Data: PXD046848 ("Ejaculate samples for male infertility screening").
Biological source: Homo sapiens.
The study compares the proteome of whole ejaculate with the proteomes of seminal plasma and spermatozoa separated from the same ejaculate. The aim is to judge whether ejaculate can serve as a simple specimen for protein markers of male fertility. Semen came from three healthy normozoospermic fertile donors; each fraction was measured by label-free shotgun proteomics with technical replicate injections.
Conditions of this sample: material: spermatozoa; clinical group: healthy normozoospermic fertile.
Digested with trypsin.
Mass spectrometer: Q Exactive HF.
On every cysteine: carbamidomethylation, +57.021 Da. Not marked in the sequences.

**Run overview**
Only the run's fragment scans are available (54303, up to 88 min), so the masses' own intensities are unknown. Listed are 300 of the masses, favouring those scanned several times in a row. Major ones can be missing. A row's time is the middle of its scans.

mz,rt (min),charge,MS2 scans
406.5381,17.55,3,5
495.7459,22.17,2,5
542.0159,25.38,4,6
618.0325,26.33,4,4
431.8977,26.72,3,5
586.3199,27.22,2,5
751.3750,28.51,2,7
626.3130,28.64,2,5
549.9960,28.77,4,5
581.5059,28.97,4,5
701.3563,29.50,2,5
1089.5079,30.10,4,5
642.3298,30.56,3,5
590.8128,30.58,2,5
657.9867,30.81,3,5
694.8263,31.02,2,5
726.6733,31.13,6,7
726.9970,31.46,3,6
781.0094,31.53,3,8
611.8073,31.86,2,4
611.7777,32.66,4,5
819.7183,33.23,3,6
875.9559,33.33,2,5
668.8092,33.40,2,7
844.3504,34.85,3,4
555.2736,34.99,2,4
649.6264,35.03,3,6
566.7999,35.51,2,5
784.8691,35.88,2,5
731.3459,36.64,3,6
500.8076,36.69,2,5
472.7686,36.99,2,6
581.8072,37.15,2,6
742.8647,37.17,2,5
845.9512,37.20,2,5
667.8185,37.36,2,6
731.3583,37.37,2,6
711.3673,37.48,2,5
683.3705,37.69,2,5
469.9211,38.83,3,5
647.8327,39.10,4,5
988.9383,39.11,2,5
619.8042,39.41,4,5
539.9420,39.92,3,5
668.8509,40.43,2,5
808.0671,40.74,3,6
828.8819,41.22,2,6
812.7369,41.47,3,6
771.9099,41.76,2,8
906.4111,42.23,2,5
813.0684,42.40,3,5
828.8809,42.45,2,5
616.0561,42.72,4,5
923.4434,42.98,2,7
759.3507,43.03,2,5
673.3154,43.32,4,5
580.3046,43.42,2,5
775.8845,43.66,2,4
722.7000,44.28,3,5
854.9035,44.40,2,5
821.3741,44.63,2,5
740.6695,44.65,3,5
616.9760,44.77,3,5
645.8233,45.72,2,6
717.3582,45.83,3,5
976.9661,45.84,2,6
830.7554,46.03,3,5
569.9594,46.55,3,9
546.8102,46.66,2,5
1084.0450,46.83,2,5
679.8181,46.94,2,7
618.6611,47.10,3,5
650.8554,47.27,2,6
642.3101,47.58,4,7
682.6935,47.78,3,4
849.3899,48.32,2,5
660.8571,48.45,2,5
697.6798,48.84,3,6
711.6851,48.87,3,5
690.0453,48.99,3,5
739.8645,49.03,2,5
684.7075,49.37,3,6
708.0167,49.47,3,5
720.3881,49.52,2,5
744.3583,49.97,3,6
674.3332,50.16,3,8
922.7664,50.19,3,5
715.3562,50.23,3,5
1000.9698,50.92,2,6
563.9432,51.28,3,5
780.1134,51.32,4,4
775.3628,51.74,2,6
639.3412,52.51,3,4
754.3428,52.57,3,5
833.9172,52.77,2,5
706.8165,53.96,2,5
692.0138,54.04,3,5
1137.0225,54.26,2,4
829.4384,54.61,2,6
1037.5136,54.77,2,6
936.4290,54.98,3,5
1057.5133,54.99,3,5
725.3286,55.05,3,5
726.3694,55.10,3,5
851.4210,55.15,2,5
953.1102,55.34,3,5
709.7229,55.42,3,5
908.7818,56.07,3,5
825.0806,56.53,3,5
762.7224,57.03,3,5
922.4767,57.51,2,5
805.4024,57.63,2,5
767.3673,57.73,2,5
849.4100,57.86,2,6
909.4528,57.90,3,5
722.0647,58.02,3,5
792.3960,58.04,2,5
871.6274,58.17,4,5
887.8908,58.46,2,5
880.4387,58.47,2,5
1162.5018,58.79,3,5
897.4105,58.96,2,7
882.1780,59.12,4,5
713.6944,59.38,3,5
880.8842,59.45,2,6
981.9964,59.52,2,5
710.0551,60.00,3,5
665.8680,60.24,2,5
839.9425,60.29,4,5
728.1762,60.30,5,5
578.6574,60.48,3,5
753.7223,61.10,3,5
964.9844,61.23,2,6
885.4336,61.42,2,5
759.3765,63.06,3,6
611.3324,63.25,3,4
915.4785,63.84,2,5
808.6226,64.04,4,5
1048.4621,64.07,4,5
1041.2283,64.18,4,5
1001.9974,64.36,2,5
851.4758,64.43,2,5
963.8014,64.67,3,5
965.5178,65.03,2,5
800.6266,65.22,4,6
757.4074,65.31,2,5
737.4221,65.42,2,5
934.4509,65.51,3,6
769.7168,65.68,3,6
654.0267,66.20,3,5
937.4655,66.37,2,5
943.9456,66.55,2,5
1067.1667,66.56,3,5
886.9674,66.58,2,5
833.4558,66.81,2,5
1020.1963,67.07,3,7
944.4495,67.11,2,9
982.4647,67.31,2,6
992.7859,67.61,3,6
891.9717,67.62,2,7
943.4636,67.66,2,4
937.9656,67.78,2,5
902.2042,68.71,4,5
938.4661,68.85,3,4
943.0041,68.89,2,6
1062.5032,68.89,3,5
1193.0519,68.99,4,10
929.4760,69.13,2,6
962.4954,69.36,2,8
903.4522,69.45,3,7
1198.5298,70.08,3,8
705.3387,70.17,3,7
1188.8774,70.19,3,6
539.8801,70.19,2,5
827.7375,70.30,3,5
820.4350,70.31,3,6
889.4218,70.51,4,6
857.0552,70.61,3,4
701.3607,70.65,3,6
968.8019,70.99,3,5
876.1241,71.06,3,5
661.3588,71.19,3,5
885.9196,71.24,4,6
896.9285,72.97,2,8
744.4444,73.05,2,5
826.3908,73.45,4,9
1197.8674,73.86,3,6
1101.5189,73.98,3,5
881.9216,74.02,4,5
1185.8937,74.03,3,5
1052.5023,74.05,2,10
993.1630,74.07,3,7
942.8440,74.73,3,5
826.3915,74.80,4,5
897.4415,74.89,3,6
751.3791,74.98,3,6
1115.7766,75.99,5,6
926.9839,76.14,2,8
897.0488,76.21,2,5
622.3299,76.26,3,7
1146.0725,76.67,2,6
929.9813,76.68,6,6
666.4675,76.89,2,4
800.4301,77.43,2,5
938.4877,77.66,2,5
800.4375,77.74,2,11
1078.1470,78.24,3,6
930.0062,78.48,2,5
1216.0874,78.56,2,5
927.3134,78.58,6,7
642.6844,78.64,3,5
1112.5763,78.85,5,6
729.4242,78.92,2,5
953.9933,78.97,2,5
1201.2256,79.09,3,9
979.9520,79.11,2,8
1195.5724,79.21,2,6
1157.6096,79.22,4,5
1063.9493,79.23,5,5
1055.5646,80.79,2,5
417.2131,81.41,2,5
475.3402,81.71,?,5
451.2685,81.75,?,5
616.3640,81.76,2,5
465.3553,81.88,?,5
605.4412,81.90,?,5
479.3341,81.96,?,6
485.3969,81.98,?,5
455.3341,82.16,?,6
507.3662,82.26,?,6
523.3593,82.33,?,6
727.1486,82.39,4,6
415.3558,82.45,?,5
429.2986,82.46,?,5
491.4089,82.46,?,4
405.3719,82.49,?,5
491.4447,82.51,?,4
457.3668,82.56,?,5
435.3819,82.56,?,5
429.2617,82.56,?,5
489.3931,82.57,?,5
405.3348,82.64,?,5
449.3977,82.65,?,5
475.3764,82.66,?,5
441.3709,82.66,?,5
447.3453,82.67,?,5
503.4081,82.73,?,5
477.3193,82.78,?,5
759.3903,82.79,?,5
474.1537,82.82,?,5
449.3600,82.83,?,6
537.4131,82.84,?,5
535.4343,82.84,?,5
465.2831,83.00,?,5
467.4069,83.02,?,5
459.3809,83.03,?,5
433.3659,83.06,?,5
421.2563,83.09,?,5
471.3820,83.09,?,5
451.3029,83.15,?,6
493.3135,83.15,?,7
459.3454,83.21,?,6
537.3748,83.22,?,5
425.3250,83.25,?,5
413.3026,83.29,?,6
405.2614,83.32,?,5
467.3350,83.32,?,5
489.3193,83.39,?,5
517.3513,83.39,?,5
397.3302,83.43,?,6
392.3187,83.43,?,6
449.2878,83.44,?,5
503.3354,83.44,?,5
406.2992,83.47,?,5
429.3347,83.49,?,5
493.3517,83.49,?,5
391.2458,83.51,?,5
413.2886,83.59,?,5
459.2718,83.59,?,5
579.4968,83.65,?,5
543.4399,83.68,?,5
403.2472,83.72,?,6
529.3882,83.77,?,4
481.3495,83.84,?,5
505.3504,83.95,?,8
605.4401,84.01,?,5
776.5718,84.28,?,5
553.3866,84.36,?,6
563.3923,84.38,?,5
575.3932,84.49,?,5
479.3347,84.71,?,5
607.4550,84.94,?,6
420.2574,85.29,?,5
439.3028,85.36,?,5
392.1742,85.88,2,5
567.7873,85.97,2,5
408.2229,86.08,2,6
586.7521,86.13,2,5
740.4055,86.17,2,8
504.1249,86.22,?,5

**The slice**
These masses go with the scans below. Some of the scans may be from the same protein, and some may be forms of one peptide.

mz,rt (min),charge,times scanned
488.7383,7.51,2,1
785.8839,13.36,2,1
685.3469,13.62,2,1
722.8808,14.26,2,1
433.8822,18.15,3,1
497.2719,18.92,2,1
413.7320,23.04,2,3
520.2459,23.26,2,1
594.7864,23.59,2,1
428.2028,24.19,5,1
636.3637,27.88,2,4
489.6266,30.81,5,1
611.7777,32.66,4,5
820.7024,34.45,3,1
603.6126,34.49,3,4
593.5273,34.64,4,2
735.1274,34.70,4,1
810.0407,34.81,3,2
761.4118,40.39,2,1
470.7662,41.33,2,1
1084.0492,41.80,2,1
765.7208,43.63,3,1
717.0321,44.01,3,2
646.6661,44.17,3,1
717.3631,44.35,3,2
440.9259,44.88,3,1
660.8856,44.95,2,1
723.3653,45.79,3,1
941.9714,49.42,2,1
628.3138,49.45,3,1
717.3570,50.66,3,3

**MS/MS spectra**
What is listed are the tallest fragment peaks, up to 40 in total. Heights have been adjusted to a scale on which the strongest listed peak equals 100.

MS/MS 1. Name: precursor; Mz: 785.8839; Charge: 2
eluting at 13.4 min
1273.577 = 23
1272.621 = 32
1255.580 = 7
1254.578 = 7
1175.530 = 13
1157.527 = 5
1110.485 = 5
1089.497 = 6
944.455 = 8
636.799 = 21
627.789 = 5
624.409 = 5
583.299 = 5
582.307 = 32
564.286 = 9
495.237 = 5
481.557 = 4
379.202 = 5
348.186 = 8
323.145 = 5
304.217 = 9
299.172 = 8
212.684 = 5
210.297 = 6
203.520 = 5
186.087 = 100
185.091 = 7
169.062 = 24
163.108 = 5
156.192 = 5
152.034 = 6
Interpreted peaks: -
Proposed sequence: unknown

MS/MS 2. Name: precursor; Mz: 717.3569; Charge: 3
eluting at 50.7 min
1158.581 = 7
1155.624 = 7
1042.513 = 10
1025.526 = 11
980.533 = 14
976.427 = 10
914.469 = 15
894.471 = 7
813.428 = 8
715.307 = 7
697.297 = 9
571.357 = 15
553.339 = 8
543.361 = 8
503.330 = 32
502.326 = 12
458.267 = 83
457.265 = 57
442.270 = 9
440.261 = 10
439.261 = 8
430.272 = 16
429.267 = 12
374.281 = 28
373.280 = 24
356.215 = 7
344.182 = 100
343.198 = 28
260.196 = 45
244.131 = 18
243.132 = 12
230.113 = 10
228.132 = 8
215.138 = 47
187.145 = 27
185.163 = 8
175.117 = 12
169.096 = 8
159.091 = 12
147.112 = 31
Interpreted peaks: 147.112 [y1 +K]; 244.131 [y2 +N(-17.03)]; 343.198 [y3 +V]; 442.270 [y4 +V]; 813.428 [y7 +EEL]; 914.469 [y8 +T]; 1155.624 [y10 +LQ]; 230.113 [b2 +TQ]; 1025.526 [y9-17]; 715.307 [b8-18]
Proposed sequence: TQGGSQSSYVLQTEELVVN(-17.03)K
How sure: possible, 40%
Not ruled out: something unlisted - possible, 60%
From: Semenogelin-2 (SEMG2, Q02383), if the peptide is right

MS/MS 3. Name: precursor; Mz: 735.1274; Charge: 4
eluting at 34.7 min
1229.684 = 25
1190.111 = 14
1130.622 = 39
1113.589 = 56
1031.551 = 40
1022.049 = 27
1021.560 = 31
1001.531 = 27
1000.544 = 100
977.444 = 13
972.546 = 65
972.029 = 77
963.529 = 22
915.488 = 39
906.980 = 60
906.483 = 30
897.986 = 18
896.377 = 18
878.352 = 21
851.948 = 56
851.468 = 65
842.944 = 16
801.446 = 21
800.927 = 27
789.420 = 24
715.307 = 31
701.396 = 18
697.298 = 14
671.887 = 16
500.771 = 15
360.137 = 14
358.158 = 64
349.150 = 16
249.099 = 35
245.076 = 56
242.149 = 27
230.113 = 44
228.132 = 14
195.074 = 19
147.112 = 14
Interpreted peaks: 147.112 [y1 +K]; 789.420 [y6]; 1031.551 [y8 +NK]; 1130.622 [y9 +V]; 1229.684 [y10 +V]; 671.887 [y11^2 +L]; 800.927 [y13^2 +EE]; 851.468 [y14^2 +T]; 915.488 [y15^2 +Q]; 972.029 [y16^2 +L]; 1021.560 [y17^2 +V]; 1190.111 [y20^2 +SSY]; 230.113 [b2 +TQ]; 896.377 [b9]; 1113.589 [y9-17]; 842.944 [y14-17^2]; 906.483 [y15-18^2]; 906.980 [y15-17^2]; 963.529 [y16-17^2]; 715.307 [b8-18]; 878.352 [b9-18]; 977.444 [b10-18]; 242.149 [int(LQ)]; 360.137 [int(TEE)]
Proposed sequence: TQGGSQSSYVLQTEELVVNKQQRETK
How sure: confident, 99%
From: Semenogelin-2 (SEMG2, Q02383)

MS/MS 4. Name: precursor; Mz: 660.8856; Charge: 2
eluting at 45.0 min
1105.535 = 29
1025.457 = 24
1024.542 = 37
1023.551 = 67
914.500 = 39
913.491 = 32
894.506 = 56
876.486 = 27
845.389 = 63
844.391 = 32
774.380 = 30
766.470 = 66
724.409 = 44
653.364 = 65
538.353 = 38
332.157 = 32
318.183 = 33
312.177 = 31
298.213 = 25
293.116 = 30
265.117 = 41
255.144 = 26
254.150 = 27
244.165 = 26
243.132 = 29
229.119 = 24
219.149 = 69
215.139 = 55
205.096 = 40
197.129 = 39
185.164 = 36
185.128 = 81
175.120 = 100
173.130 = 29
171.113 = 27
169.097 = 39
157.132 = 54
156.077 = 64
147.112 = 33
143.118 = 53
Interpreted peaks: 175.120 [y1 +R]; 312.177 [y2 +H]; 538.353 [y4 +LI]; 653.364 [y5 +D]; 766.470 [y6 +I]; 894.506 [y7 +Q]; 1023.551 [y8 +E]; 185.128 [b2 +LA]; 298.213 [b3 +L]; 318.183 [y5-18^2]; 157.132 [a2]
Proposed sequence: LALEQIDLIHR
How sure: confident, 99%
From: Dipeptidase 3 (DPEP3, Q9H4B8)

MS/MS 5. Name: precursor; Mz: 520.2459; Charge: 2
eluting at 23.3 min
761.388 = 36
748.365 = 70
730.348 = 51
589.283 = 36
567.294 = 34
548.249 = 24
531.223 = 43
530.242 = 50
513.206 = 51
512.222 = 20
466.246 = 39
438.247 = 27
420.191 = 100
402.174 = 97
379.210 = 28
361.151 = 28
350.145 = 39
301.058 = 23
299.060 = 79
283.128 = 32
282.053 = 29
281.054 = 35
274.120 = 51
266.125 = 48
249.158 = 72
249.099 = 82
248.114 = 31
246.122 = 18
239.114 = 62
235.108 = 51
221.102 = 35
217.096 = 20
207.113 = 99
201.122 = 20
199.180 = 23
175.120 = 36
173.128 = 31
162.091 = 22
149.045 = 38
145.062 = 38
Interpreted peaks: 283.128 [y2 +TY]; 420.191 [y3 +H]; 548.249 [y4 +Q]; 748.365 [y6 +SI]; 145.062 [b2 +GS]; 402.174 [y3-18]; 530.242 [y4-18]; 531.223 [y4-17]; 730.348 [y6-18]; 274.120 [b3-18]; 361.151 [b4-18]; 379.210 [int(IQH)]; 466.246 [int(SIQH)]
Proposed sequence: GSFSIQHTY
How sure: confident, 99%
From: Semenogelin-2 (SEMG2, Q02383)

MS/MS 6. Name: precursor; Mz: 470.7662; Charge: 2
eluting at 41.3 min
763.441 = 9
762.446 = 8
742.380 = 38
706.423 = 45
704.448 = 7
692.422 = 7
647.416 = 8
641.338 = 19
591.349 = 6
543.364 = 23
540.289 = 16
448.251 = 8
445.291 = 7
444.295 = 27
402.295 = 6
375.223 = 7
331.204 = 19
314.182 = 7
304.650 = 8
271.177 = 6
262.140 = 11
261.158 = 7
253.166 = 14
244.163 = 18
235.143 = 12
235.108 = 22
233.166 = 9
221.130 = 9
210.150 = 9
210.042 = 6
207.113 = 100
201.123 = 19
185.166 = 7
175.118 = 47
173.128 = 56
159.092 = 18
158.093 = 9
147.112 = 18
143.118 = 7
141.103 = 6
Interpreted peaks: 175.118 [y1 +R]; 331.204 [y3 +GV]; 444.295 [y4 +L]; 543.364 [y5 +V]; 706.423 [y6 +Y]; 235.108 [b2 +SF]; 158.093 [y1-17]; 314.182 [y3-17]; 207.113 [a2]
Proposed sequence: SFYVLGVR
How sure: confident, 99%
From: Dipeptidase 3 (DPEP3, Q9H4B8)

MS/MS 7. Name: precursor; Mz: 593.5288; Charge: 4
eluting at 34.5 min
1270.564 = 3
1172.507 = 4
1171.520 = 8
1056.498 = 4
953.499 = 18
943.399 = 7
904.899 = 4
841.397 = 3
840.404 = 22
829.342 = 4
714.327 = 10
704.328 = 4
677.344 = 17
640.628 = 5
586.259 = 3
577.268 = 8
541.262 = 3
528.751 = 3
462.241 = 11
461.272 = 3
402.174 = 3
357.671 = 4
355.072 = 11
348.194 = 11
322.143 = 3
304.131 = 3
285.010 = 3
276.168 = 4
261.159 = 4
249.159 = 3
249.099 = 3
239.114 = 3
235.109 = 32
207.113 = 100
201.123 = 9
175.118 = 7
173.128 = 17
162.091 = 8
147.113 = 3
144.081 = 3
Interpreted peaks: 175.118 [y1 +R]; 276.168 [y2 +T]; 462.241 [y3 +W]; 577.268 [y4 +D]; 714.327 [y5 +H]; 357.671 [y5^2]; 943.399 [y7 +ND]; 1056.498 [y8 +I]; 528.751 [y8^2]; 1171.520 [y9 +D]; 586.259 [y9^2]; 1270.564 [y10 +V]; 704.328 [y11^2 +H]; 904.899 [y14^2 +HTY]; 235.109 [b2 +SF]; 322.143 [b3 +S]; 304.131 [b3-18]; 207.113 [a2]; 173.128 [int(SI-28)]; 201.123 [int(SI)]; 239.114 [int(HT)]; 348.194 [int(FSI)]; 402.174 [int(HTY)]
Proposed sequence: SFSIQHTYHVDINDHDWTR
How sure: confident, 99%
From: Semenogelin-2 (SEMG2, Q02383)

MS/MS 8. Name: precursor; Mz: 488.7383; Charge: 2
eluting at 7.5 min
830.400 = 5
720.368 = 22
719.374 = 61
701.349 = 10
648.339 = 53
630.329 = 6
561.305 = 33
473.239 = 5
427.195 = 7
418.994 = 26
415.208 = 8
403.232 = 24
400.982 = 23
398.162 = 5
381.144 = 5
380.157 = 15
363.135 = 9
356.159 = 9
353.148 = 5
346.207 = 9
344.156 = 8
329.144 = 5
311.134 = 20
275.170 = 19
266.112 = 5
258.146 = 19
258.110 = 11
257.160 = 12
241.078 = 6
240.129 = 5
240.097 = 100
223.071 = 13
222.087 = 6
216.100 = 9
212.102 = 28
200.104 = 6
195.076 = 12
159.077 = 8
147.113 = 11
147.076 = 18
Interpreted peaks: 147.113 [y1 +K]; 275.170 [y2 +Q]; 346.207 [y3 +A]; 403.232 [y4 +G]; 561.305 [y6 +AS]; 648.339 [y7 +S]; 719.374 [y8 +A]; 258.110 [b2 +EQ]; 329.144 [b3 +A]; 257.160 [y2-18]; 258.146 [y2-17]; 473.239 [y5-17]; 630.329 [y7-18]; 701.349 [y8-18]; 830.400 [y9-17]; 415.208 [y9-18^2]; 240.097 [b2-18]; 241.078 [b2-17]; 311.134 [b3-18]; 398.162 [b4-18]; 159.077 [int(AS)]; 200.104 [int(QA)]; 216.100 [int(ASG)]; 344.156 [int(SGAQ)]
Proposed sequence: EQASASGAQK
How sure: confident, 99%
From: Semenogelin-2 (SEMG2, Q02383)

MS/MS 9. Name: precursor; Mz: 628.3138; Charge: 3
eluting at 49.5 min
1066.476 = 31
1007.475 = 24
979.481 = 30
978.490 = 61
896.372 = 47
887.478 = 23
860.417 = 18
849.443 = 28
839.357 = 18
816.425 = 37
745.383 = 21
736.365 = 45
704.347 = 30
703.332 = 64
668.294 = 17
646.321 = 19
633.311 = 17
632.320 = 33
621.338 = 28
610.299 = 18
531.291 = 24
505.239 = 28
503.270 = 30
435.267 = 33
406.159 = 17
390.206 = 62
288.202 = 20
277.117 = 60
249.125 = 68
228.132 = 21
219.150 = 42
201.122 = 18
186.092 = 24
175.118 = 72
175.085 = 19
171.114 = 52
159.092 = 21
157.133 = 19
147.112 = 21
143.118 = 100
Interpreted peaks: 175.118 [y1 +R]; 390.206 [y4 +GTG]; 505.239 [y5 +D]; 668.294 [y6 +Y]; 839.357 [y8 +GN]; 896.372 [y9 +G]; 1066.476 [y11 +GI]; 171.114 [b2 +AV]; 704.347 [b7]; 143.118 [a2]; 228.132 [int(GIG)]
Proposed sequence: AVIGSEFIGIGGNYDGTGR
How sure: confident, 99%
From: Dipeptidase 3 (DPEP3, Q9H4B8)

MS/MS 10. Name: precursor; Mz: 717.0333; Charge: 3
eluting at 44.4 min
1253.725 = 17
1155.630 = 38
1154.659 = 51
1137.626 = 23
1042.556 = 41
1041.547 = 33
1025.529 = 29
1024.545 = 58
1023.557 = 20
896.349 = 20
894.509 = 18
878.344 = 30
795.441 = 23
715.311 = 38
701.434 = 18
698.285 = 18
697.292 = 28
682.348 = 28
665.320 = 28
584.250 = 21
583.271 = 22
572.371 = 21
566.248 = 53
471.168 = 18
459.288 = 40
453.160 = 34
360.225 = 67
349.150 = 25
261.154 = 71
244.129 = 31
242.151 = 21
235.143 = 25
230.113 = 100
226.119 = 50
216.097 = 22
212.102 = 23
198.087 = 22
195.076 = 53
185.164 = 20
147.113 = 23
Interpreted peaks: 147.113 [y1 +K]; 261.154 [y2 +N]; 360.225 [y3 +V]; 459.288 [y4 +V]; 572.371 [y5 +L]; 1041.547 [y9]; 1154.659 [y10 +L]; 1253.725 [y11 +V]; 230.113 [b2 +TQ]; 244.129 [y2-17]; 1023.557 [y9-18]; 1024.545 [y9-17]; 1137.626 [y10-17]; 212.102 [b2-18]; 715.311 [b8-18]; 198.087 [int(SQ-18)]; 216.097 [int(SQ)]; 242.151 [int(LQ)]; 1042.556 [y9 iso1]
Proposed sequence: TQGGSQSSYVLQT(-18.01)EELVVNK
How sure: unlikely, 20%
Not ruled out: TQGGSQSSYVLQTE(-18.01)ELVVNK - unlikely, 10%; TQGGSQSSYVLQTEE(-18.01)LVVNK - unlikely, 10%; something unlisted - possible, 60%
The site of the modification is ambiguous.
From: Semenogelin-2 (SEMG2, Q02383), if the peptide is right

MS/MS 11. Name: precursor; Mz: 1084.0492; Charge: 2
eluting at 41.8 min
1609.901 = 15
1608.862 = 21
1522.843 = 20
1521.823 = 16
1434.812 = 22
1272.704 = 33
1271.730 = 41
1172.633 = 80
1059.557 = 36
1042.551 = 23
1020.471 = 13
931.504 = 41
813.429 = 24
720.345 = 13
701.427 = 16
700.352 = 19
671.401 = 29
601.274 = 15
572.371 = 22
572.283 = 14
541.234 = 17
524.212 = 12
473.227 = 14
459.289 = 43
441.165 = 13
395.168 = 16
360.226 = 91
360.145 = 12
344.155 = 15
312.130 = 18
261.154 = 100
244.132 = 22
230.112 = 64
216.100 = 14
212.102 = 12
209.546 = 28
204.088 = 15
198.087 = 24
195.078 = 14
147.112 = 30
Against scan 3, the neutral mass is about 770.40 Da lighter. Recurring here: scan 3's b2 and y1. Moved by the same mass: scan 3's y8 to 261.154 (y2 here), y9 to 360.226 (y3 here), y10 to 459.289 (y4 here).
Interpreted peaks: 147.112 [y1 +K]; 261.154 [y2 +N]; 360.226 [y3 +V]; 459.289 [y4 +V]; 572.371 [y5 +L]; 701.427 [y6 +E]; 931.504 [y8 +TE]; 1059.557 [y9 +Q]; 1172.633 [y10 +L]; 1271.730 [y11 +V]; 1434.812 [y12 +Y]; 1521.823 [y13 +S]; 1608.862 [y14 +S]; 230.112 [b2 +TQ]; 344.155 [b4 +GG]; 244.132 [y2-17]; 813.429 [y7-17]; 1042.551 [y9-17]; 212.102 [b2-18]; 541.234 [b6-18]
Proposed sequence: TQGGSQSSYVLQTEELVVNK
How sure: confident, 99%
From: Semenogelin-2 (SEMG2, Q02383)

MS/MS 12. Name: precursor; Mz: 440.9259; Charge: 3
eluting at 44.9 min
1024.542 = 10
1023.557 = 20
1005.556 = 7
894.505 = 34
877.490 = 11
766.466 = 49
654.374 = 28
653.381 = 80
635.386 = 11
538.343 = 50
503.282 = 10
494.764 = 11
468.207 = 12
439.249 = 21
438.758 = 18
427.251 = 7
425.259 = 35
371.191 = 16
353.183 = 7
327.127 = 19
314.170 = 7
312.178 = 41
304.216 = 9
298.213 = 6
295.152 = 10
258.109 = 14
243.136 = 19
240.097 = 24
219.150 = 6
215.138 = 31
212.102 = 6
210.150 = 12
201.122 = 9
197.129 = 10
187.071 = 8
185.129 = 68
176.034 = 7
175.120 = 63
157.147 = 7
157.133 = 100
Same neutral mass as scan 4, in a different charge state and at about the same time. Recurring here: scan 4's b2, b3, y1, y2, y4, y6, y7 and y8.
Interpreted peaks: 175.120 [y1 +R]; 312.178 [y2 +H]; 425.259 [y3 +I]; 538.343 [y4 +L]; 653.381 [y5 +D]; 766.466 [y6 +I]; 894.505 [y7 +Q]; 1023.557 [y8 +E]; 185.129 [b2 +LA]; 298.213 [b3 +L]; 427.251 [b4 +E]; 295.152 [y2-17]; 877.490 [y7-17]; 438.758 [y7-18^2]; 439.249 [y7-17^2]; 1005.556 [y8-18]; 503.282 [y8-18^2]; 157.133 [a2]; 215.138 [int(LE-28)]; 240.097 [int(EQ-18)]; 243.136 [int(LE)]; 258.109 [int(EQ)]; 314.170 [int(ALE)]; 353.183 [int(LEQ-18)]; 371.191 [int(LEQ)]
Proposed sequence: LALEQIDLIHR
How sure: confident, 99%
From: Dipeptidase 3 (DPEP3, Q9H4B8)

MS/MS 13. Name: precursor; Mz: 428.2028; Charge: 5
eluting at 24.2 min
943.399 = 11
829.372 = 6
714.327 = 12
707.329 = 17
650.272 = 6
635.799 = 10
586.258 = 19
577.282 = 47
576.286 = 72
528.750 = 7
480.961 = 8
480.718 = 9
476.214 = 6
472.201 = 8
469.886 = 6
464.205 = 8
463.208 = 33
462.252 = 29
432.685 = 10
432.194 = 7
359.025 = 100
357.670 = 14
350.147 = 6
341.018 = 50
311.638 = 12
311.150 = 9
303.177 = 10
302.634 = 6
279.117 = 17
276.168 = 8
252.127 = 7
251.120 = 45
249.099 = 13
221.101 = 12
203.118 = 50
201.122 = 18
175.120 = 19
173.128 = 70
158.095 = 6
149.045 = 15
Against scan 7, this peptide measures about 234.11 Da lighter. Shared peaks include scan 7's y2, y3, y4, y5, y5^2, y7, y8^2 and y9^2.
Interpreted peaks: 175.120 [y1 +R]; 276.168 [y2 +T]; 462.252 [y3 +W]; 577.282 [y4 +D]; 714.327 [y5 +H]; 357.670 [y5^2]; 829.372 [y6 +D]; 943.399 [y7 +N]; 472.201 [y7^2]; 528.750 [y8^2 +I]; 586.258 [y9^2 +D]; 635.799 [y10^2 +V]; 469.886 [y11^3 +H]; 201.122 [b2 +SI]; 158.095 [y1-17]; 463.208 [y7-18^2]; 173.128 [a2]
Proposed sequence: SIQHTYHVDINDHDWTR
How sure: confident, 99%
From: Semenogelin-2 (SEMG2, Q02383)

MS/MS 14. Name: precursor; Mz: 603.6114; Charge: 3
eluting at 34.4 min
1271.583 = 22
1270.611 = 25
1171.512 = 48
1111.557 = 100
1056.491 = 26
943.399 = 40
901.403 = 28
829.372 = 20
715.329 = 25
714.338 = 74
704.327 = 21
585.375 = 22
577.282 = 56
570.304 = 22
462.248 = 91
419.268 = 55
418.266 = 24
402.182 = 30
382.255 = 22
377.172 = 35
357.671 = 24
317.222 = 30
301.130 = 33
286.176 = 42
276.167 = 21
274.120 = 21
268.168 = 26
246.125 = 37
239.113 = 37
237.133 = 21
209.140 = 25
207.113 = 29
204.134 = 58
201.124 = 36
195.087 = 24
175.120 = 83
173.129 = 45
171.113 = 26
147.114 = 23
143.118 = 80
Relative to scan 13, this peptide measures about 328.17 Da lighter. The peaks in common include scan 13's y1, y2, y3, y4, y5, y5^2, y6 and y7.
Interpreted peaks: 175.120 [y1 +R]; 276.167 [y2 +T]; 462.248 [y3 +W]; 577.282 [y4 +D]; 714.338 [y5 +H]; 357.671 [y5^2]; 829.372 [y6 +D]; 943.399 [y7 +N]; 1056.491 [y8 +I]; 1171.512 [y9 +D]; 704.327 [y11^2 +HV]; 239.113 [b2 +HT]; 402.182 [b3 +Y]; 377.172 [b6^2 +HVD]; 209.140 [int(HV-28)]; 237.133 [int(HV)]; 301.130 [int(YH)]
Proposed sequence: HTYHVDINDHDWTR
How sure: confident, 99%
From: Semenogelin-2 (SEMG2, Q02383)

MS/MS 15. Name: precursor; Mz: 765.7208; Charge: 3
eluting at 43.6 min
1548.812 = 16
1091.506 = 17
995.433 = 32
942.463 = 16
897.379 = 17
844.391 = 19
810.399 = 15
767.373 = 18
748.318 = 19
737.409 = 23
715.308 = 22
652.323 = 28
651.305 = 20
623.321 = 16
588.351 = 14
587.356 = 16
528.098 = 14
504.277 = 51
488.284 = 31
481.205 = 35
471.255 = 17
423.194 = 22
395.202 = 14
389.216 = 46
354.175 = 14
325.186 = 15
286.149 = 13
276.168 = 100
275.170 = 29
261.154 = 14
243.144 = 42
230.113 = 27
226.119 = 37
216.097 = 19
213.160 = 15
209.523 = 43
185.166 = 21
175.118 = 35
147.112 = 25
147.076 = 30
Relative to scan 11, this peptide measures about 128.06 Da heavier. The peaks in common include scan 11's b2. Shifted by that mass: that scan's y1 to 275.170 (y2 here), y2 to 389.216 (y3 here), y3 to 488.284 (y4 here), y4 to 587.356 (y5 here).
Interpreted peaks: 147.076 [y1 +Q]; 275.170 [y2 +K]; 389.216 [y3 +N]; 488.284 [y4 +V]; 587.356 [y5 +V]; 230.113 [b2 +TQ]; 995.433 [b10]; 471.255 [y4-17]; 715.308 [b8-18]; 1091.506 [b11-17]; 504.277 [int(YVLQ)]
Proposed sequence: TQGGSQSSYVLQTEELVVNKQ
How sure: probable, 90%
From: Semenogelin-2 (SEMG2, Q02383)

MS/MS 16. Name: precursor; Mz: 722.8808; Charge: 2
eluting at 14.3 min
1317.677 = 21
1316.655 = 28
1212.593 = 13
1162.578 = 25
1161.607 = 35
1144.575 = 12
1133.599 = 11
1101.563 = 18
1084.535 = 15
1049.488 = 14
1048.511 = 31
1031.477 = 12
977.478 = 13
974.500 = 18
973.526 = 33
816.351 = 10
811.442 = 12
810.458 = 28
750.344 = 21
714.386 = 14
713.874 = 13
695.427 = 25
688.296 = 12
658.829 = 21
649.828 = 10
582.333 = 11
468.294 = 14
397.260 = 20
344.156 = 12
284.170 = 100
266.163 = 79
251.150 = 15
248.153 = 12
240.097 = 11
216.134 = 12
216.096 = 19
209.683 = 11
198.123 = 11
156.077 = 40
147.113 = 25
Interpreted peaks: 147.113 [y1 +K]; 284.170 [y2 +H]; 397.260 [y3 +L]; 468.294 [y4 +A]; 582.333 [y5 +N]; 695.427 [y6 +L]; 810.458 [y7 +D]; 973.526 [y8 +Y]; 1101.563 [y9 +Q]; 1316.655 [y11 +SQ]; 658.829 [y11^2]; 216.134 [b2 +KS]; 750.344 [b6]; 977.478 [b8 +LN]; 1048.511 [b9 +A]; 1161.607 [b10 +L]; 649.828 [b11^2 +H]; 266.163 [y2-18]; 1084.535 [y9-17]; 1212.593 [y10-17]; 198.123 [b2-18]; 1031.477 [b9-17]; 1144.575 [b10-17]; 1133.599 [a10]; 713.874 [precursor-18^2]; 216.096 [int(SQ)]; 251.150 [int(LH)]; 344.156 [int(SQQ)]
Proposed sequence: KSQQYDLNALHK
How sure: confident, 99%
From: Semenogelin-2 (SEMG2, Q02383) (or a close relative)

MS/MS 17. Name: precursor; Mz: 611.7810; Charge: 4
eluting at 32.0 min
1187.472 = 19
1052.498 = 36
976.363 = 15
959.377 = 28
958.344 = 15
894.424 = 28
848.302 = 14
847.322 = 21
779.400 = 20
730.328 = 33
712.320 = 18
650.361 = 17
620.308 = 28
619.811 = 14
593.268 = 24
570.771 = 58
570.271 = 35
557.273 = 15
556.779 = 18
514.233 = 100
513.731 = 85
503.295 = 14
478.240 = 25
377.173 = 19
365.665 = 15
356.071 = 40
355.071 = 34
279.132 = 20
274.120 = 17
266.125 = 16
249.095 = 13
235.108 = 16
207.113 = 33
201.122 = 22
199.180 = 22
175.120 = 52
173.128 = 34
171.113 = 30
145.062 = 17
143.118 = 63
Interpreted peaks: 175.120 [y1 +R]; 478.240 [y3 +W(+15.99)T]; 593.268 [y4 +D]; 730.328 [y5 +H]; 365.665 [y5^2]; 712.320 [y11^2]; 145.062 [b2 +GS]; 620.308 [b6]; 274.120 [b3-18]; 570.771 [b10-18^2]
Proposed sequence: GSFSIQHTYHVDINDHDW(+15.99)TR
How sure: possible, 40%
Not ruled out: something unlisted - possible, 60%
From: Semenogelin-2 (SEMG2, Q02383), if the peptide is right

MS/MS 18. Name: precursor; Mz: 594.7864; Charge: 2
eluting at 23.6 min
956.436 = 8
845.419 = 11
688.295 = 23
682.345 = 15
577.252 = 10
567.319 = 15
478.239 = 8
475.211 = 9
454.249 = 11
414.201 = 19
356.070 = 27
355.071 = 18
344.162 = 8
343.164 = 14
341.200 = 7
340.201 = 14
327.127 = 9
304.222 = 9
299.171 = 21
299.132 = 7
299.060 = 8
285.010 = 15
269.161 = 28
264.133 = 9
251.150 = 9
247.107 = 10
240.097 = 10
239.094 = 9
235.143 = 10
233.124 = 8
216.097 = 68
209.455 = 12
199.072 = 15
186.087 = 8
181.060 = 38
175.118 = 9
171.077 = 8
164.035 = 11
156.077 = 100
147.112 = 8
Interpreted peaks: 156.077 [y1 +H]; 269.161 [y2 +L]; 340.201 [y3 +A]; 454.249 [y4 +N]; 567.319 [y5 +L]; 682.345 [y6 +D]; 845.419 [y7 +Y]; 216.097 [b2 +SQ]; 344.162 [b3 +Q]; 251.150 [y2-18]; 414.201 [y7-18^2]; 956.436 [y8-17]; 478.239 [y8-18^2]; 199.072 [b2-17]; 327.127 [b3-17]; 186.087 [int(NA)]; 299.171 [int(LNA)]; 343.164 [int(DLN)]
Proposed sequence: SQQYDLNALH
How sure: confident, 99%
From: Semenogelin-2 (SEMG2, Q02383) (or a close relative)

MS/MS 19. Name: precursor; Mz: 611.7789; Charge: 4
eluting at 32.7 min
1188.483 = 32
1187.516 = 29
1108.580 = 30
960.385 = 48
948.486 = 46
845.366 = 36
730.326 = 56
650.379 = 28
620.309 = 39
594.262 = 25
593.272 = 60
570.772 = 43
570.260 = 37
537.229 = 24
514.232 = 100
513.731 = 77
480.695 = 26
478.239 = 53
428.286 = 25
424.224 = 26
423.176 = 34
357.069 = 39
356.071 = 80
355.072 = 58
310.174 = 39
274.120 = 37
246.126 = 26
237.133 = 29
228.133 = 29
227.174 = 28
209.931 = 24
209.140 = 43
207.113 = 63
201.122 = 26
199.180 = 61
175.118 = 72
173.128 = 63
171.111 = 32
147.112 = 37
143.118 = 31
Interpreted peaks: 175.118 [y1 +R]; 478.239 [y3 +W(+15.99)T]; 593.272 [y4 +D]; 730.326 [y5 +H]; 845.366 [y6 +D]; 423.176 [y6^2]; 1187.516 [y9 +DIN]; 594.262 [y9^2]; 620.309 [b6]; 274.120 [b3-18]; 570.772 [b10-18^2]
Proposed sequence: GSFSIQHTYHVDINDHDW(+15.99)TR
How sure: possible, 40%
Not ruled out: something unlisted - possible, 60%
From: Semenogelin-2 (SEMG2, Q02383), if the peptide is right

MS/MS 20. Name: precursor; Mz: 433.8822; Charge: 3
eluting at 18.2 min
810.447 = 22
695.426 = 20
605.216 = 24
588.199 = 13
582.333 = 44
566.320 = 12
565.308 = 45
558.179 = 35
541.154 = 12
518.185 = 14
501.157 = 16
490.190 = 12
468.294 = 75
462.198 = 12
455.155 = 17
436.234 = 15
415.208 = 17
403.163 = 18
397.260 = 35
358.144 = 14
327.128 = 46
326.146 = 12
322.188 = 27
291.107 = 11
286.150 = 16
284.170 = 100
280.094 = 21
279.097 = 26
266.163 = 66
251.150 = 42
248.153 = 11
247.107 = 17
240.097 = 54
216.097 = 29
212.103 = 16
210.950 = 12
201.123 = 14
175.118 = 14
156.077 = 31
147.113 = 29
Against scan 16, the neutral mass is about 145.12 Da lighter. Recurring here: that scan's y1, y2, y4, y5 and y7. Shifted by that mass: scan 16's b6 to 605.216 (b5 here).
Interpreted peaks: 147.113 [y1 +K]; 284.170 [y2 +H]; 468.294 [y4 +AL]; 582.333 [y5 +N]; 810.447 [y7 +DL]; 216.097 [b2 +SQ]; 327.128 [b3 +Q(-17.03)]; 490.190 [b4 +Y]; 605.216 [b5 +D]; 565.308 [y5-17]; 462.198 [a4]; 212.103 [int(QQ(-17.03)-28)]; 240.097 [int(QQ(-17.03))]; 251.150 [int(LH)]; 279.097 [int(YD)]; 322.188 [int(ALH)]; 518.185 [int(QQ(-17.03)YD)]
Proposed sequence: SQQ(-17.03)YDLNALHK
How sure: likely, 70%
Not ruled out: something unlisted - unlikely, 30%
From: Semenogelin-2 (SEMG2, Q02383) (or a close relative), if the peptide is right

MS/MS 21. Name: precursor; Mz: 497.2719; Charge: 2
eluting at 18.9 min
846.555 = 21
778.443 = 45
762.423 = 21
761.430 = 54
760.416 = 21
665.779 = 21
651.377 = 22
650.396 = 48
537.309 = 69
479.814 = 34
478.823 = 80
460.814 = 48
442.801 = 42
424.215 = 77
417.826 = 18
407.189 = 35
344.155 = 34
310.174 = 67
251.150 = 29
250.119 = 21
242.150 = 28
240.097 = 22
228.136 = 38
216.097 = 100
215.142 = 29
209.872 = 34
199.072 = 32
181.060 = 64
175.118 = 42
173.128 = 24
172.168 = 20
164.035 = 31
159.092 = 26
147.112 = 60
Interpreted peaks: 147.112 [y1 +K]; 310.174 [y2 +Y]; 424.215 [y3 +N]; 778.443 [y6 +QLL]; 216.097 [b2 +SQ]; 344.155 [b3 +Q]; 407.189 [y3-17]; 199.072 [b2-17]; 242.150 [int(QL)]
Proposed sequence: SQQLLNYK
How sure: confident, 99%
From: Semenogelin-2 (SEMG2, Q02383)

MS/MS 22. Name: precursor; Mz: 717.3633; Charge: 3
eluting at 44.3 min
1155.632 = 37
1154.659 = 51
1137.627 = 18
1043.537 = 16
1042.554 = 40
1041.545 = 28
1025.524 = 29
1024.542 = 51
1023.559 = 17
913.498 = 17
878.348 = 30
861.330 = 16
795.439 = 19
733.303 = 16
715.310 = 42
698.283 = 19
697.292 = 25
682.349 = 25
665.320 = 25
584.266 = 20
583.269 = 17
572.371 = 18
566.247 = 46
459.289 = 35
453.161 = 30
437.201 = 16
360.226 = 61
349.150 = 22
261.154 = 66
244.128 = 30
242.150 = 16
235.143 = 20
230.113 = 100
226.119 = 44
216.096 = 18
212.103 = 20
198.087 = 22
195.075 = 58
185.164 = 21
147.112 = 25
Interpreted peaks: 147.112 [y1 +K]; 261.154 [y2 +N]; 360.226 [y3 +V]; 459.289 [y4 +V]; 572.371 [y5 +L]; 1042.554 [y9]; 1155.632 [y10 +L]; 230.113 [b2 +TQ]; 733.303 [b8]; 244.128 [y2-17]; 913.498 [y8-18]; 1024.542 [y9-18]; 1025.524 [y9-17]; 1137.627 [y10-18]; 212.103 [b2-18]; 715.310 [b8-18]; 878.348 [b9-18]; 198.087 [int(SQ-18)]; 216.096 [int(SQ)]; 437.201 [int(SSYV)]
Proposed sequence: TQGGSQSSYVLQ(-17.03)TEELVVNK
How sure: possible, 40%
Not ruled out: something unlisted - possible, 60%
From: Semenogelin-2 (SEMG2, Q02383), if the peptide is right

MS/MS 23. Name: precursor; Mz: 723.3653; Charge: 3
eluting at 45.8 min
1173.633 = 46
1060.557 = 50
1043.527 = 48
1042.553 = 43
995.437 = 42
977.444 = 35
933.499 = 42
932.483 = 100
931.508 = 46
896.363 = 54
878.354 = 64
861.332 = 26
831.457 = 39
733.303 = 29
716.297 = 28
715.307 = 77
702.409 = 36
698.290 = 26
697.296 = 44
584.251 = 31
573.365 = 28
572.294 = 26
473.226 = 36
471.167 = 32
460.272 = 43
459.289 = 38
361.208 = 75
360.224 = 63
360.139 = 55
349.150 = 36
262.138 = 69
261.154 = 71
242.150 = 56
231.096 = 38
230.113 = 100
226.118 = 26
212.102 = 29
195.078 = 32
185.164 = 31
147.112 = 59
Compared with scan 11, the neutral mass is about 0.99 Da heavier. Shared peaks include scan 11's b2 and y1. Moved by the same mass: that scan's y2 to 262.138, y3 to 361.208, y4 to 460.272, y5 to 573.365, y6 to 702.409.
Interpreted peaks: 147.112 [y1 +K]; 262.138 [y2 +N(+0.98)]; 361.208 [y3 +V]; 460.272 [y4 +V]; 573.365 [y5 +L]; 702.409 [y6 +E]; 831.457 [y7 +E]; 932.483 [y8 +T]; 1060.557 [y9 +Q]; 1173.633 [y10 +L]; 230.113 [b2 +TQ]; 733.303 [b8]; 896.363 [b9 +Y]; 995.437 [b10 +V]; 1042.553 [y9-18]; 1043.527 [y9-17]; 212.102 [b2-18]; 715.307 [b8-18]; 716.297 [b8-17]; 878.354 [b9-18]; 977.444 [b10-18]; 231.096 [int(TE)]; 242.150 [int(LQ)]; 360.139 [int(TEE)]; 473.226 [int(TEEL)]
Proposed sequence: TQGGSQSSYVLQTEELVVN(+0.98)K
How sure: probable, 95%
From: Semenogelin-2 (SEMG2, Q02383)

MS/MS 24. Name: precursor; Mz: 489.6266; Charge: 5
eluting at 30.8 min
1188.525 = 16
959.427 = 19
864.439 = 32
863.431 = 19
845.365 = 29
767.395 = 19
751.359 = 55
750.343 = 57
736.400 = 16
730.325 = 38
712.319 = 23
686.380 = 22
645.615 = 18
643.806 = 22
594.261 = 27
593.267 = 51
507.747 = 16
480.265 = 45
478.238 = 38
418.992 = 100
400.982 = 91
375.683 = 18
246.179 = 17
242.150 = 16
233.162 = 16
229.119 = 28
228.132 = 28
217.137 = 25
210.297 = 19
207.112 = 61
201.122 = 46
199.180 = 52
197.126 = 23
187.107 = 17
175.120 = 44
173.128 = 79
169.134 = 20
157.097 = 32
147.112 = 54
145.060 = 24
Interpreted peaks: 175.120 [y1 +R]; 478.238 [y3 +W(+15.99)T]; 593.267 [y4 +D]; 730.325 [y5 +H]; 845.365 [y6 +D]; 594.261 [y9^2 +DIN]; 712.319 [y11^2 +HV]; 145.060 [b2 +GS]
Proposed sequence: GSFSIQHTYHVDINDHDW(+15.99)TR
How sure: possible, 40%
Not ruled out: something unlisted - possible, 60%
From: Semenogelin-2 (SEMG2, Q02383), if the peptide is right

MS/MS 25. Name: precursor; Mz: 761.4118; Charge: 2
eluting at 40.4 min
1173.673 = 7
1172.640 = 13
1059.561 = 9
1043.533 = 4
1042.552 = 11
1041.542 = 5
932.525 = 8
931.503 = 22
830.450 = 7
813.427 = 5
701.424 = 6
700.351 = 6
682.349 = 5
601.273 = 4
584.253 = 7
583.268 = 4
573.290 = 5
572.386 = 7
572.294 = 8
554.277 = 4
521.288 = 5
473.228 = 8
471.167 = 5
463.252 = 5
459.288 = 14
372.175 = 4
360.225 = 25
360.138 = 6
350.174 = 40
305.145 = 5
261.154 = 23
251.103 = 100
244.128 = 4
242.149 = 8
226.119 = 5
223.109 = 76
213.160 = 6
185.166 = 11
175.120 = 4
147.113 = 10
Compared with scan 11, this peptide measures about 645.27 Da lighter. The peaks in common include that scan's y1, y2, y3, y4, y6, y8, y9 and y10.
Interpreted peaks: 147.113 [y1 +K]; 261.154 [y2 +N]; 360.225 [y3 +V]; 459.288 [y4 +V]; 572.386 [y5 +L]; 701.424 [y6 +E]; 830.450 [y7 +E]; 931.503 [y8 +T]; 1059.561 [y9 +Q]; 1172.640 [y10 +L]; 251.103 [b2 +SY]; 350.174 [b3 +V]; 463.252 [b4 +L]; 244.128 [y2-17]; 813.427 [y7-17]; 1041.542 [y9-18]; 1042.552 [y9-17]; 521.288 [y9-18^2]; 573.290 [b5-18]; 223.109 [a2]; 213.160 [int(VL)]; 242.149 [int(LQ)]; 360.138 [int(TEE)]; 372.175 [int(EEL)]
Proposed sequence: SYVLQTEELVVNK
How sure: confident, 99%
From: Semenogelin-2 (SEMG2, Q02383)

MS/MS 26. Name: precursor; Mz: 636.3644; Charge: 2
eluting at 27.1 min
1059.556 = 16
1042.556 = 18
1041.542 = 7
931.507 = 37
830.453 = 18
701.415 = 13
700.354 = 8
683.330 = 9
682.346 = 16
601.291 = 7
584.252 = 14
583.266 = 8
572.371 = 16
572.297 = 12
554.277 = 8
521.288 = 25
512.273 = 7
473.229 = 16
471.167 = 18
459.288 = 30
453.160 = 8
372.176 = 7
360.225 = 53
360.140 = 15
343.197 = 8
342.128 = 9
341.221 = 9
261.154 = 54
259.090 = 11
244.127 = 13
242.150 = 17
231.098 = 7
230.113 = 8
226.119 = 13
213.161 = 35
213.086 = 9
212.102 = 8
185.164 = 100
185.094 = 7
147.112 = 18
Compared with scan 25, the neutral mass is about 250.09 Da lighter. Recurring here: that scan's y1, y2, y3, y4, y6, y7, y8 and y9. Moved by the same mass: scan 25's b4 to 213.161 (b2 here).
Interpreted peaks: 147.112 [y1 +K]; 261.154 [y2 +N]; 360.225 [y3 +V]; 459.288 [y4 +V]; 572.371 [y5 +L]; 701.415 [y6 +E]; 830.453 [y7 +E]; 931.507 [y8 +T]; 1059.556 [y9 +Q]; 213.161 [b2 +VL]; 341.221 [b3 +Q]; 700.354 [b6 +TEE]; 244.127 [y2-17]; 343.197 [y3-17]; 1041.542 [y9-18]; 1042.556 [y9-17]; 521.288 [y9-18^2]; 554.277 [b5-17]; 682.346 [b6-18]; 683.330 [b6-17]; 185.164 [a2]; 212.102 [int(QT-18)]; 213.086 [int(TE-18)]; 230.113 [int(QT)]; 231.098 [int(TE)]; 242.150 [int(LQ)]; 259.090 [int(EE)]; 342.128 [int(TEE-18)]; 360.140 [int(TEE)]; 372.176 [int(EEL)]
Proposed sequence: VLQTEELVVNK
How sure: confident, 99%
From: Semenogelin-2 (SEMG2, Q02383)

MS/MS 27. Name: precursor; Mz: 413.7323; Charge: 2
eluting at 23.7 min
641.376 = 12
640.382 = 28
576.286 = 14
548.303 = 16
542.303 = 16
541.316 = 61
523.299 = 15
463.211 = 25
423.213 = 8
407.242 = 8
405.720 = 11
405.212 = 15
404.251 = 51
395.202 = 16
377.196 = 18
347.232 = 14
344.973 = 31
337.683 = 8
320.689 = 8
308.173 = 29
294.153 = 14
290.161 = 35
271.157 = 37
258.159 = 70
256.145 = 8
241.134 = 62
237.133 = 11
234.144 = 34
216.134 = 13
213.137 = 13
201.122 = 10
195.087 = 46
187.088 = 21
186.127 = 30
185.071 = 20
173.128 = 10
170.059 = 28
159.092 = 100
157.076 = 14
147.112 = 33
Interpreted peaks: 147.112 [y1 +K]; 234.144 [y2 +S]; 347.232 [y3 +L]; 404.251 [y4 +G]; 541.316 [y5 +H]; 271.157 [y5^2]; 640.382 [y6 +V]; 320.689 [y6^2]; 423.213 [b3 +WVH]; 216.134 [y2-18]; 523.299 [y5-18]; 258.159 [a2]; 405.212 [precursor-17^2]; 173.128 [int(LS-28)]; 195.087 [int(HG)]; 201.122 [int(LS)]; 237.133 [int(VH)]; 294.153 [int(VHG)]; 308.173 [int(HGL)]; 395.202 [int(HGLS)]; 407.242 [int(VHGL)]; 159.092 [Imm-W]
Proposed sequence: WVHGLSK
How sure: confident, 99%
From: Semenogelin-2 (SEMG2, Q02383) (or a close relative)

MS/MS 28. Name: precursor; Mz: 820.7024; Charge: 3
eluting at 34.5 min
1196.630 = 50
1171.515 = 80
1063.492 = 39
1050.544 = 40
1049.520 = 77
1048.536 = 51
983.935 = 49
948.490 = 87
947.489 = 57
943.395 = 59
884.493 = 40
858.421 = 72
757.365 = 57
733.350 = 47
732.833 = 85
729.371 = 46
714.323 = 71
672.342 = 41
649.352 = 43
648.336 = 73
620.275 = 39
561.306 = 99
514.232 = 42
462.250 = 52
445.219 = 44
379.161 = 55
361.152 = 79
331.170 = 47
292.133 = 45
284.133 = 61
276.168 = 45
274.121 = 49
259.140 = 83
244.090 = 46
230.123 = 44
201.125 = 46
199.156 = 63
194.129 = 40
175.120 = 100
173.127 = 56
Interpreted peaks: -
Proposed sequence: unassigned

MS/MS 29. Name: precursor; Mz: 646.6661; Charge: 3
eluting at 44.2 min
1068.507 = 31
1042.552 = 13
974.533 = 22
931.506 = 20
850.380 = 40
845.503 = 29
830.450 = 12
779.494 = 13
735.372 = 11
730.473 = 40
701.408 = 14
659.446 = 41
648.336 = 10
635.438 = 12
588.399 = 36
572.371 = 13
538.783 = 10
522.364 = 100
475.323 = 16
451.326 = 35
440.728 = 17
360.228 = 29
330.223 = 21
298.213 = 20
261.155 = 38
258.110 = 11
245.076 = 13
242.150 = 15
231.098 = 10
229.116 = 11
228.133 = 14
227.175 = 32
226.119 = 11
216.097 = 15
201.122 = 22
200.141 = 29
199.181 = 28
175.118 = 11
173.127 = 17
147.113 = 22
Against scan 11, the neutral mass is about 229.11 Da lighter. Recurring here: scan 11's y1, y2, y3, y5 and y8. Shifted by that mass: scan 11's y9 to 830.450 (y7 here).
Interpreted peaks: 147.113 [y1 +K]; 261.155 [y2 +N]; 360.228 [y3 +V]; 572.371 [y5 +LV]; 701.408 [y6 +E]; 830.450 [y7 +E]; 931.506 [y8 +T]; 1042.552 [y9-17]
Proposed sequence: GGSQSSYVLQTEELVVNK
How sure: probable, 90%
From: Semenogelin-2 (SEMG2, Q02383)

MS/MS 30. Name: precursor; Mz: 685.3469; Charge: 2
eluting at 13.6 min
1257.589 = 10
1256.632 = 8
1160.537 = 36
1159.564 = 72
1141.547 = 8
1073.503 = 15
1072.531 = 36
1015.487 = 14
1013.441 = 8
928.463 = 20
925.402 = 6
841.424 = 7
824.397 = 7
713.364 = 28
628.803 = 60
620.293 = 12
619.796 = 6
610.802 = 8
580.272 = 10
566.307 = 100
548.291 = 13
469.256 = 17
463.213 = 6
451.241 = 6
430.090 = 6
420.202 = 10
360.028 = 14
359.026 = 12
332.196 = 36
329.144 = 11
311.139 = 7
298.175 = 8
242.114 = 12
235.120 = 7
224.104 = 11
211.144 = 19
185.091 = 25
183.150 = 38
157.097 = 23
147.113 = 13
Interpreted peaks: 147.113 [y1 +K]; 332.196 [y3 +GQ]; 469.256 [y4 +H]; 566.307 [y5 +P]; 713.364 [y6 +F]; 841.424 [y7 +Q]; 928.463 [y8 +S]; 1015.487 [y9 +S]; 1072.531 [y10 +G]; 1159.564 [y11 +S]; 580.272 [y11^2]; 628.803 [y12^2 +P]; 211.144 [b2 +LP]; 298.175 [b3 +S]; 451.241 [y4-18]; 824.397 [y7-17]; 1141.547 [y11-18]; 619.796 [y12-18^2]; 620.293 [y12-17^2]; 183.150 [a2]; 157.097 [int(PS-28)]; 185.091 [int(PS)]; 224.104 [int(PSG-18)]; 235.120 [int(PH)]; 242.114 [int(PSG)]; 329.144 [int(PSGS)]; 420.202 [int(PHGQ)]
Proposed sequence: LPSGSSQFPHGQK
How sure: confident, 99%
From: Semenogelin-2 (SEMG2, Q02383)

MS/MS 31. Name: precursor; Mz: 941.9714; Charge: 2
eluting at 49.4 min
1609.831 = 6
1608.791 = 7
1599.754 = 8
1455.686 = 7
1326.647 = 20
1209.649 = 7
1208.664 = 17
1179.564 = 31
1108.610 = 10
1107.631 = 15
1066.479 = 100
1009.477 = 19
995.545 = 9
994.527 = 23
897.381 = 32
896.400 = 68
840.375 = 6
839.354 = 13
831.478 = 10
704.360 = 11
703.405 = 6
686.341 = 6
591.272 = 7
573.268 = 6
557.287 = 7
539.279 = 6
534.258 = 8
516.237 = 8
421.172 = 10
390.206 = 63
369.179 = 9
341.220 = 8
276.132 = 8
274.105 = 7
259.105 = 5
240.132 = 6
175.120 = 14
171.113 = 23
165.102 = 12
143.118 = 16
Same neutral mass as scan 9, at another charge and at about the same time. Shared peaks include that scan's b2, b7, y1, y4, y8 and y11.
Interpreted peaks: 175.120 [y1 +R]; 390.206 [y4 +GTG]; 839.354 [y8]; 896.400 [y9 +G]; 1009.477 [y10 +I]; 1066.479 [y11 +G]; 1179.564 [y12 +I]; 1326.647 [y13 +F]; 1455.686 [y14 +E]; 1599.754 [y16 +GS]; 171.113 [b2 +AV]; 341.220 [b4 +IG]; 557.287 [b6 +SE]; 704.360 [b7 +F]; 539.279 [b6-18]; 686.341 [b7-18]; 143.118 [a2]; 274.105 [int(GSE)]; 421.172 [int(GSEF)]
Proposed sequence: AVIGSEFIGIGGNYDGTGR
How sure: confident, 99%
From: Dipeptidase 3 (DPEP3, Q9H4B8)

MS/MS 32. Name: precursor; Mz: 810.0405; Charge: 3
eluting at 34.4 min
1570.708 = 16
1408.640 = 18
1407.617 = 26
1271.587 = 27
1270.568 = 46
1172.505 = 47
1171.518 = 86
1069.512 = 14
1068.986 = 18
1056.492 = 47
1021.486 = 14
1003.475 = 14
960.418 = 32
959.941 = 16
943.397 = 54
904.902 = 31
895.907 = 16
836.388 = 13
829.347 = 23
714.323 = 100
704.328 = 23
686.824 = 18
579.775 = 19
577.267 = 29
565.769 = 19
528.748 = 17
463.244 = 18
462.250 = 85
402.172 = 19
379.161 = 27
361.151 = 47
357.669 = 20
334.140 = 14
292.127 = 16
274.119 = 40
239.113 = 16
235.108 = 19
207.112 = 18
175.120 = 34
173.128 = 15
Against scan 7, this peptide measures about 57.01 Da heavier. Recurring here: scan 7's y5^2, y7, y8, y8^2, y9, y10, y11^2 and y14^2. Moved by the same mass: scan 7's b2 to 292.127 (b3 here), b3 to 379.161 (b4 here).
Interpreted peaks: 175.120 [y1 +R]; 462.250 [y3 +WT]; 577.267 [y4 +D]; 714.323 [y5 +H]; 357.669 [y5^2]; 829.347 [y6 +D]; 943.397 [y7 +N]; 1056.492 [y8 +I]; 528.748 [y8^2]; 1171.518 [y9 +D]; 1270.568 [y10 +V]; 1407.617 [y11 +H]; 704.328 [y11^2]; 1570.708 [y12 +Y]; 836.388 [y13^2 +T]; 904.902 [y14^2 +H]; 1068.986 [y17^2 +SIQ]; 292.127 [b3 +GSF]; 379.161 [b4 +S]; 1021.486 [b9]; 579.775 [b10^2 +H]; 686.824 [b12^2 +VD]; 895.907 [y14-18^2]; 959.941 [y15-18^2]; 960.418 [y15-17^2]; 274.119 [b3-18]; 361.151 [b4-18]; 1003.475 [b9-18]; 207.112 [int(SF-28)]; 235.108 [int(SF)]; 239.113 [int(HT)]
Proposed sequence: GSFSIQHTYHVDINDHDWTR
How sure: confident, 99%
From: Semenogelin-2 (SEMG2, Q02383)

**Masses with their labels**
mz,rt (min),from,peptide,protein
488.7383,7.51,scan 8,EQASASGAQK,SEMG2
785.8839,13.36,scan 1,unknown,-
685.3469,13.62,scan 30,LPSGSSQFPHGQK,SEMG2
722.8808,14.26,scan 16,KSQQYDLNALHK,SEMG2 (or a close relative)
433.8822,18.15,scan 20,SQQ(-17.03)YDLNALHK (uncertain),"SEMG2 (or a close relative), if the peptide is right"
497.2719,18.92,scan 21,SQQLLNYK,SEMG2
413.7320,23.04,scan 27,WVHGLSK,SEMG2 (or a close relative)
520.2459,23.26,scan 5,GSFSIQHTY,SEMG2
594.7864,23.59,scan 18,SQQYDLNALH,SEMG2 (or a close relative)
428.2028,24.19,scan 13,SIQHTYHVDINDHDWTR,SEMG2
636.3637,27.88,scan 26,VLQTEELVVNK,SEMG2
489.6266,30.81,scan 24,GSFSIQHTYHVDINDHDW(+15.99)TR (only a guess),"SEMG2, if the peptide is right"
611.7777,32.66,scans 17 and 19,GSFSIQHTYHVDINDHDW(+15.99)TR (only a guess),"SEMG2, if the peptide is right"
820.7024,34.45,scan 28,unknown,-
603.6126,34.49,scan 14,HTYHVDINDHDWTR,SEMG2
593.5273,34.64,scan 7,SFSIQHTYHVDINDHDWTR,SEMG2
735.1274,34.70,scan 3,TQGGSQSSYVLQTEELVVNKQQRETK,SEMG2
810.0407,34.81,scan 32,GSFSIQHTYHVDINDHDWTR,SEMG2
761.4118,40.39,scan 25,SYVLQTEELVVNK,SEMG2
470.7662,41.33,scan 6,SFYVLGVR,DPEP3
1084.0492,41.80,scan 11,TQGGSQSSYVLQTEELVVNK,SEMG2
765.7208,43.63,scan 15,TQGGSQSSYVLQTEELVVNKQ,SEMG2
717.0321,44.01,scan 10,TQGGSQSSYVLQT(-18.01)EELVVNK (only a guess),"SEMG2, if the peptide is right"
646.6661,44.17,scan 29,GGSQSSYVLQTEELVVNK,SEMG2
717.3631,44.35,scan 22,TQGGSQSSYVLQ(-17.03)TEELVVNK (only a guess),"SEMG2, if the peptide is right"
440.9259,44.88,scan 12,LALEQIDLIHR,DPEP3
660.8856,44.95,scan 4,LALEQIDLIHR,DPEP3
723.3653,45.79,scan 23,TQGGSQSSYVLQTEELVVN(+0.98)K,SEMG2
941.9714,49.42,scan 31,AVIGSEFIGIGGNYDGTGR,DPEP3
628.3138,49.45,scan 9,AVIGSEFIGIGGNYDGTGR,DPEP3
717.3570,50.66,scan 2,TQGGSQSSYVLQTEELVVN(-17.03)K (only a guess),"SEMG2, if the peptide is right"

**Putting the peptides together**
- Scans 3, 5, 7, 8, 11, 13, 14, 15, 16, 18, 21, 23, 25, 26, 27, 29, 30 and 32: 17 peptides of Semenogelin-2 (SEMG2, Q02383). These scans cover residues 32-44, 61-92, 103-110, 167-183 and 186-211 of its 582 residues. 3 of the peptides could also come from a close relative. Scans 2, 10, 17, 19, 20, 22 and 24 may belong here too.
- Scans 4, 6, 9, 12 and 31: 3 peptides of Dipeptidase 3 (DPEP3, Q9H4B8). These scans cover residues 156-166, 210-217 and 347-365 of its 488 residues.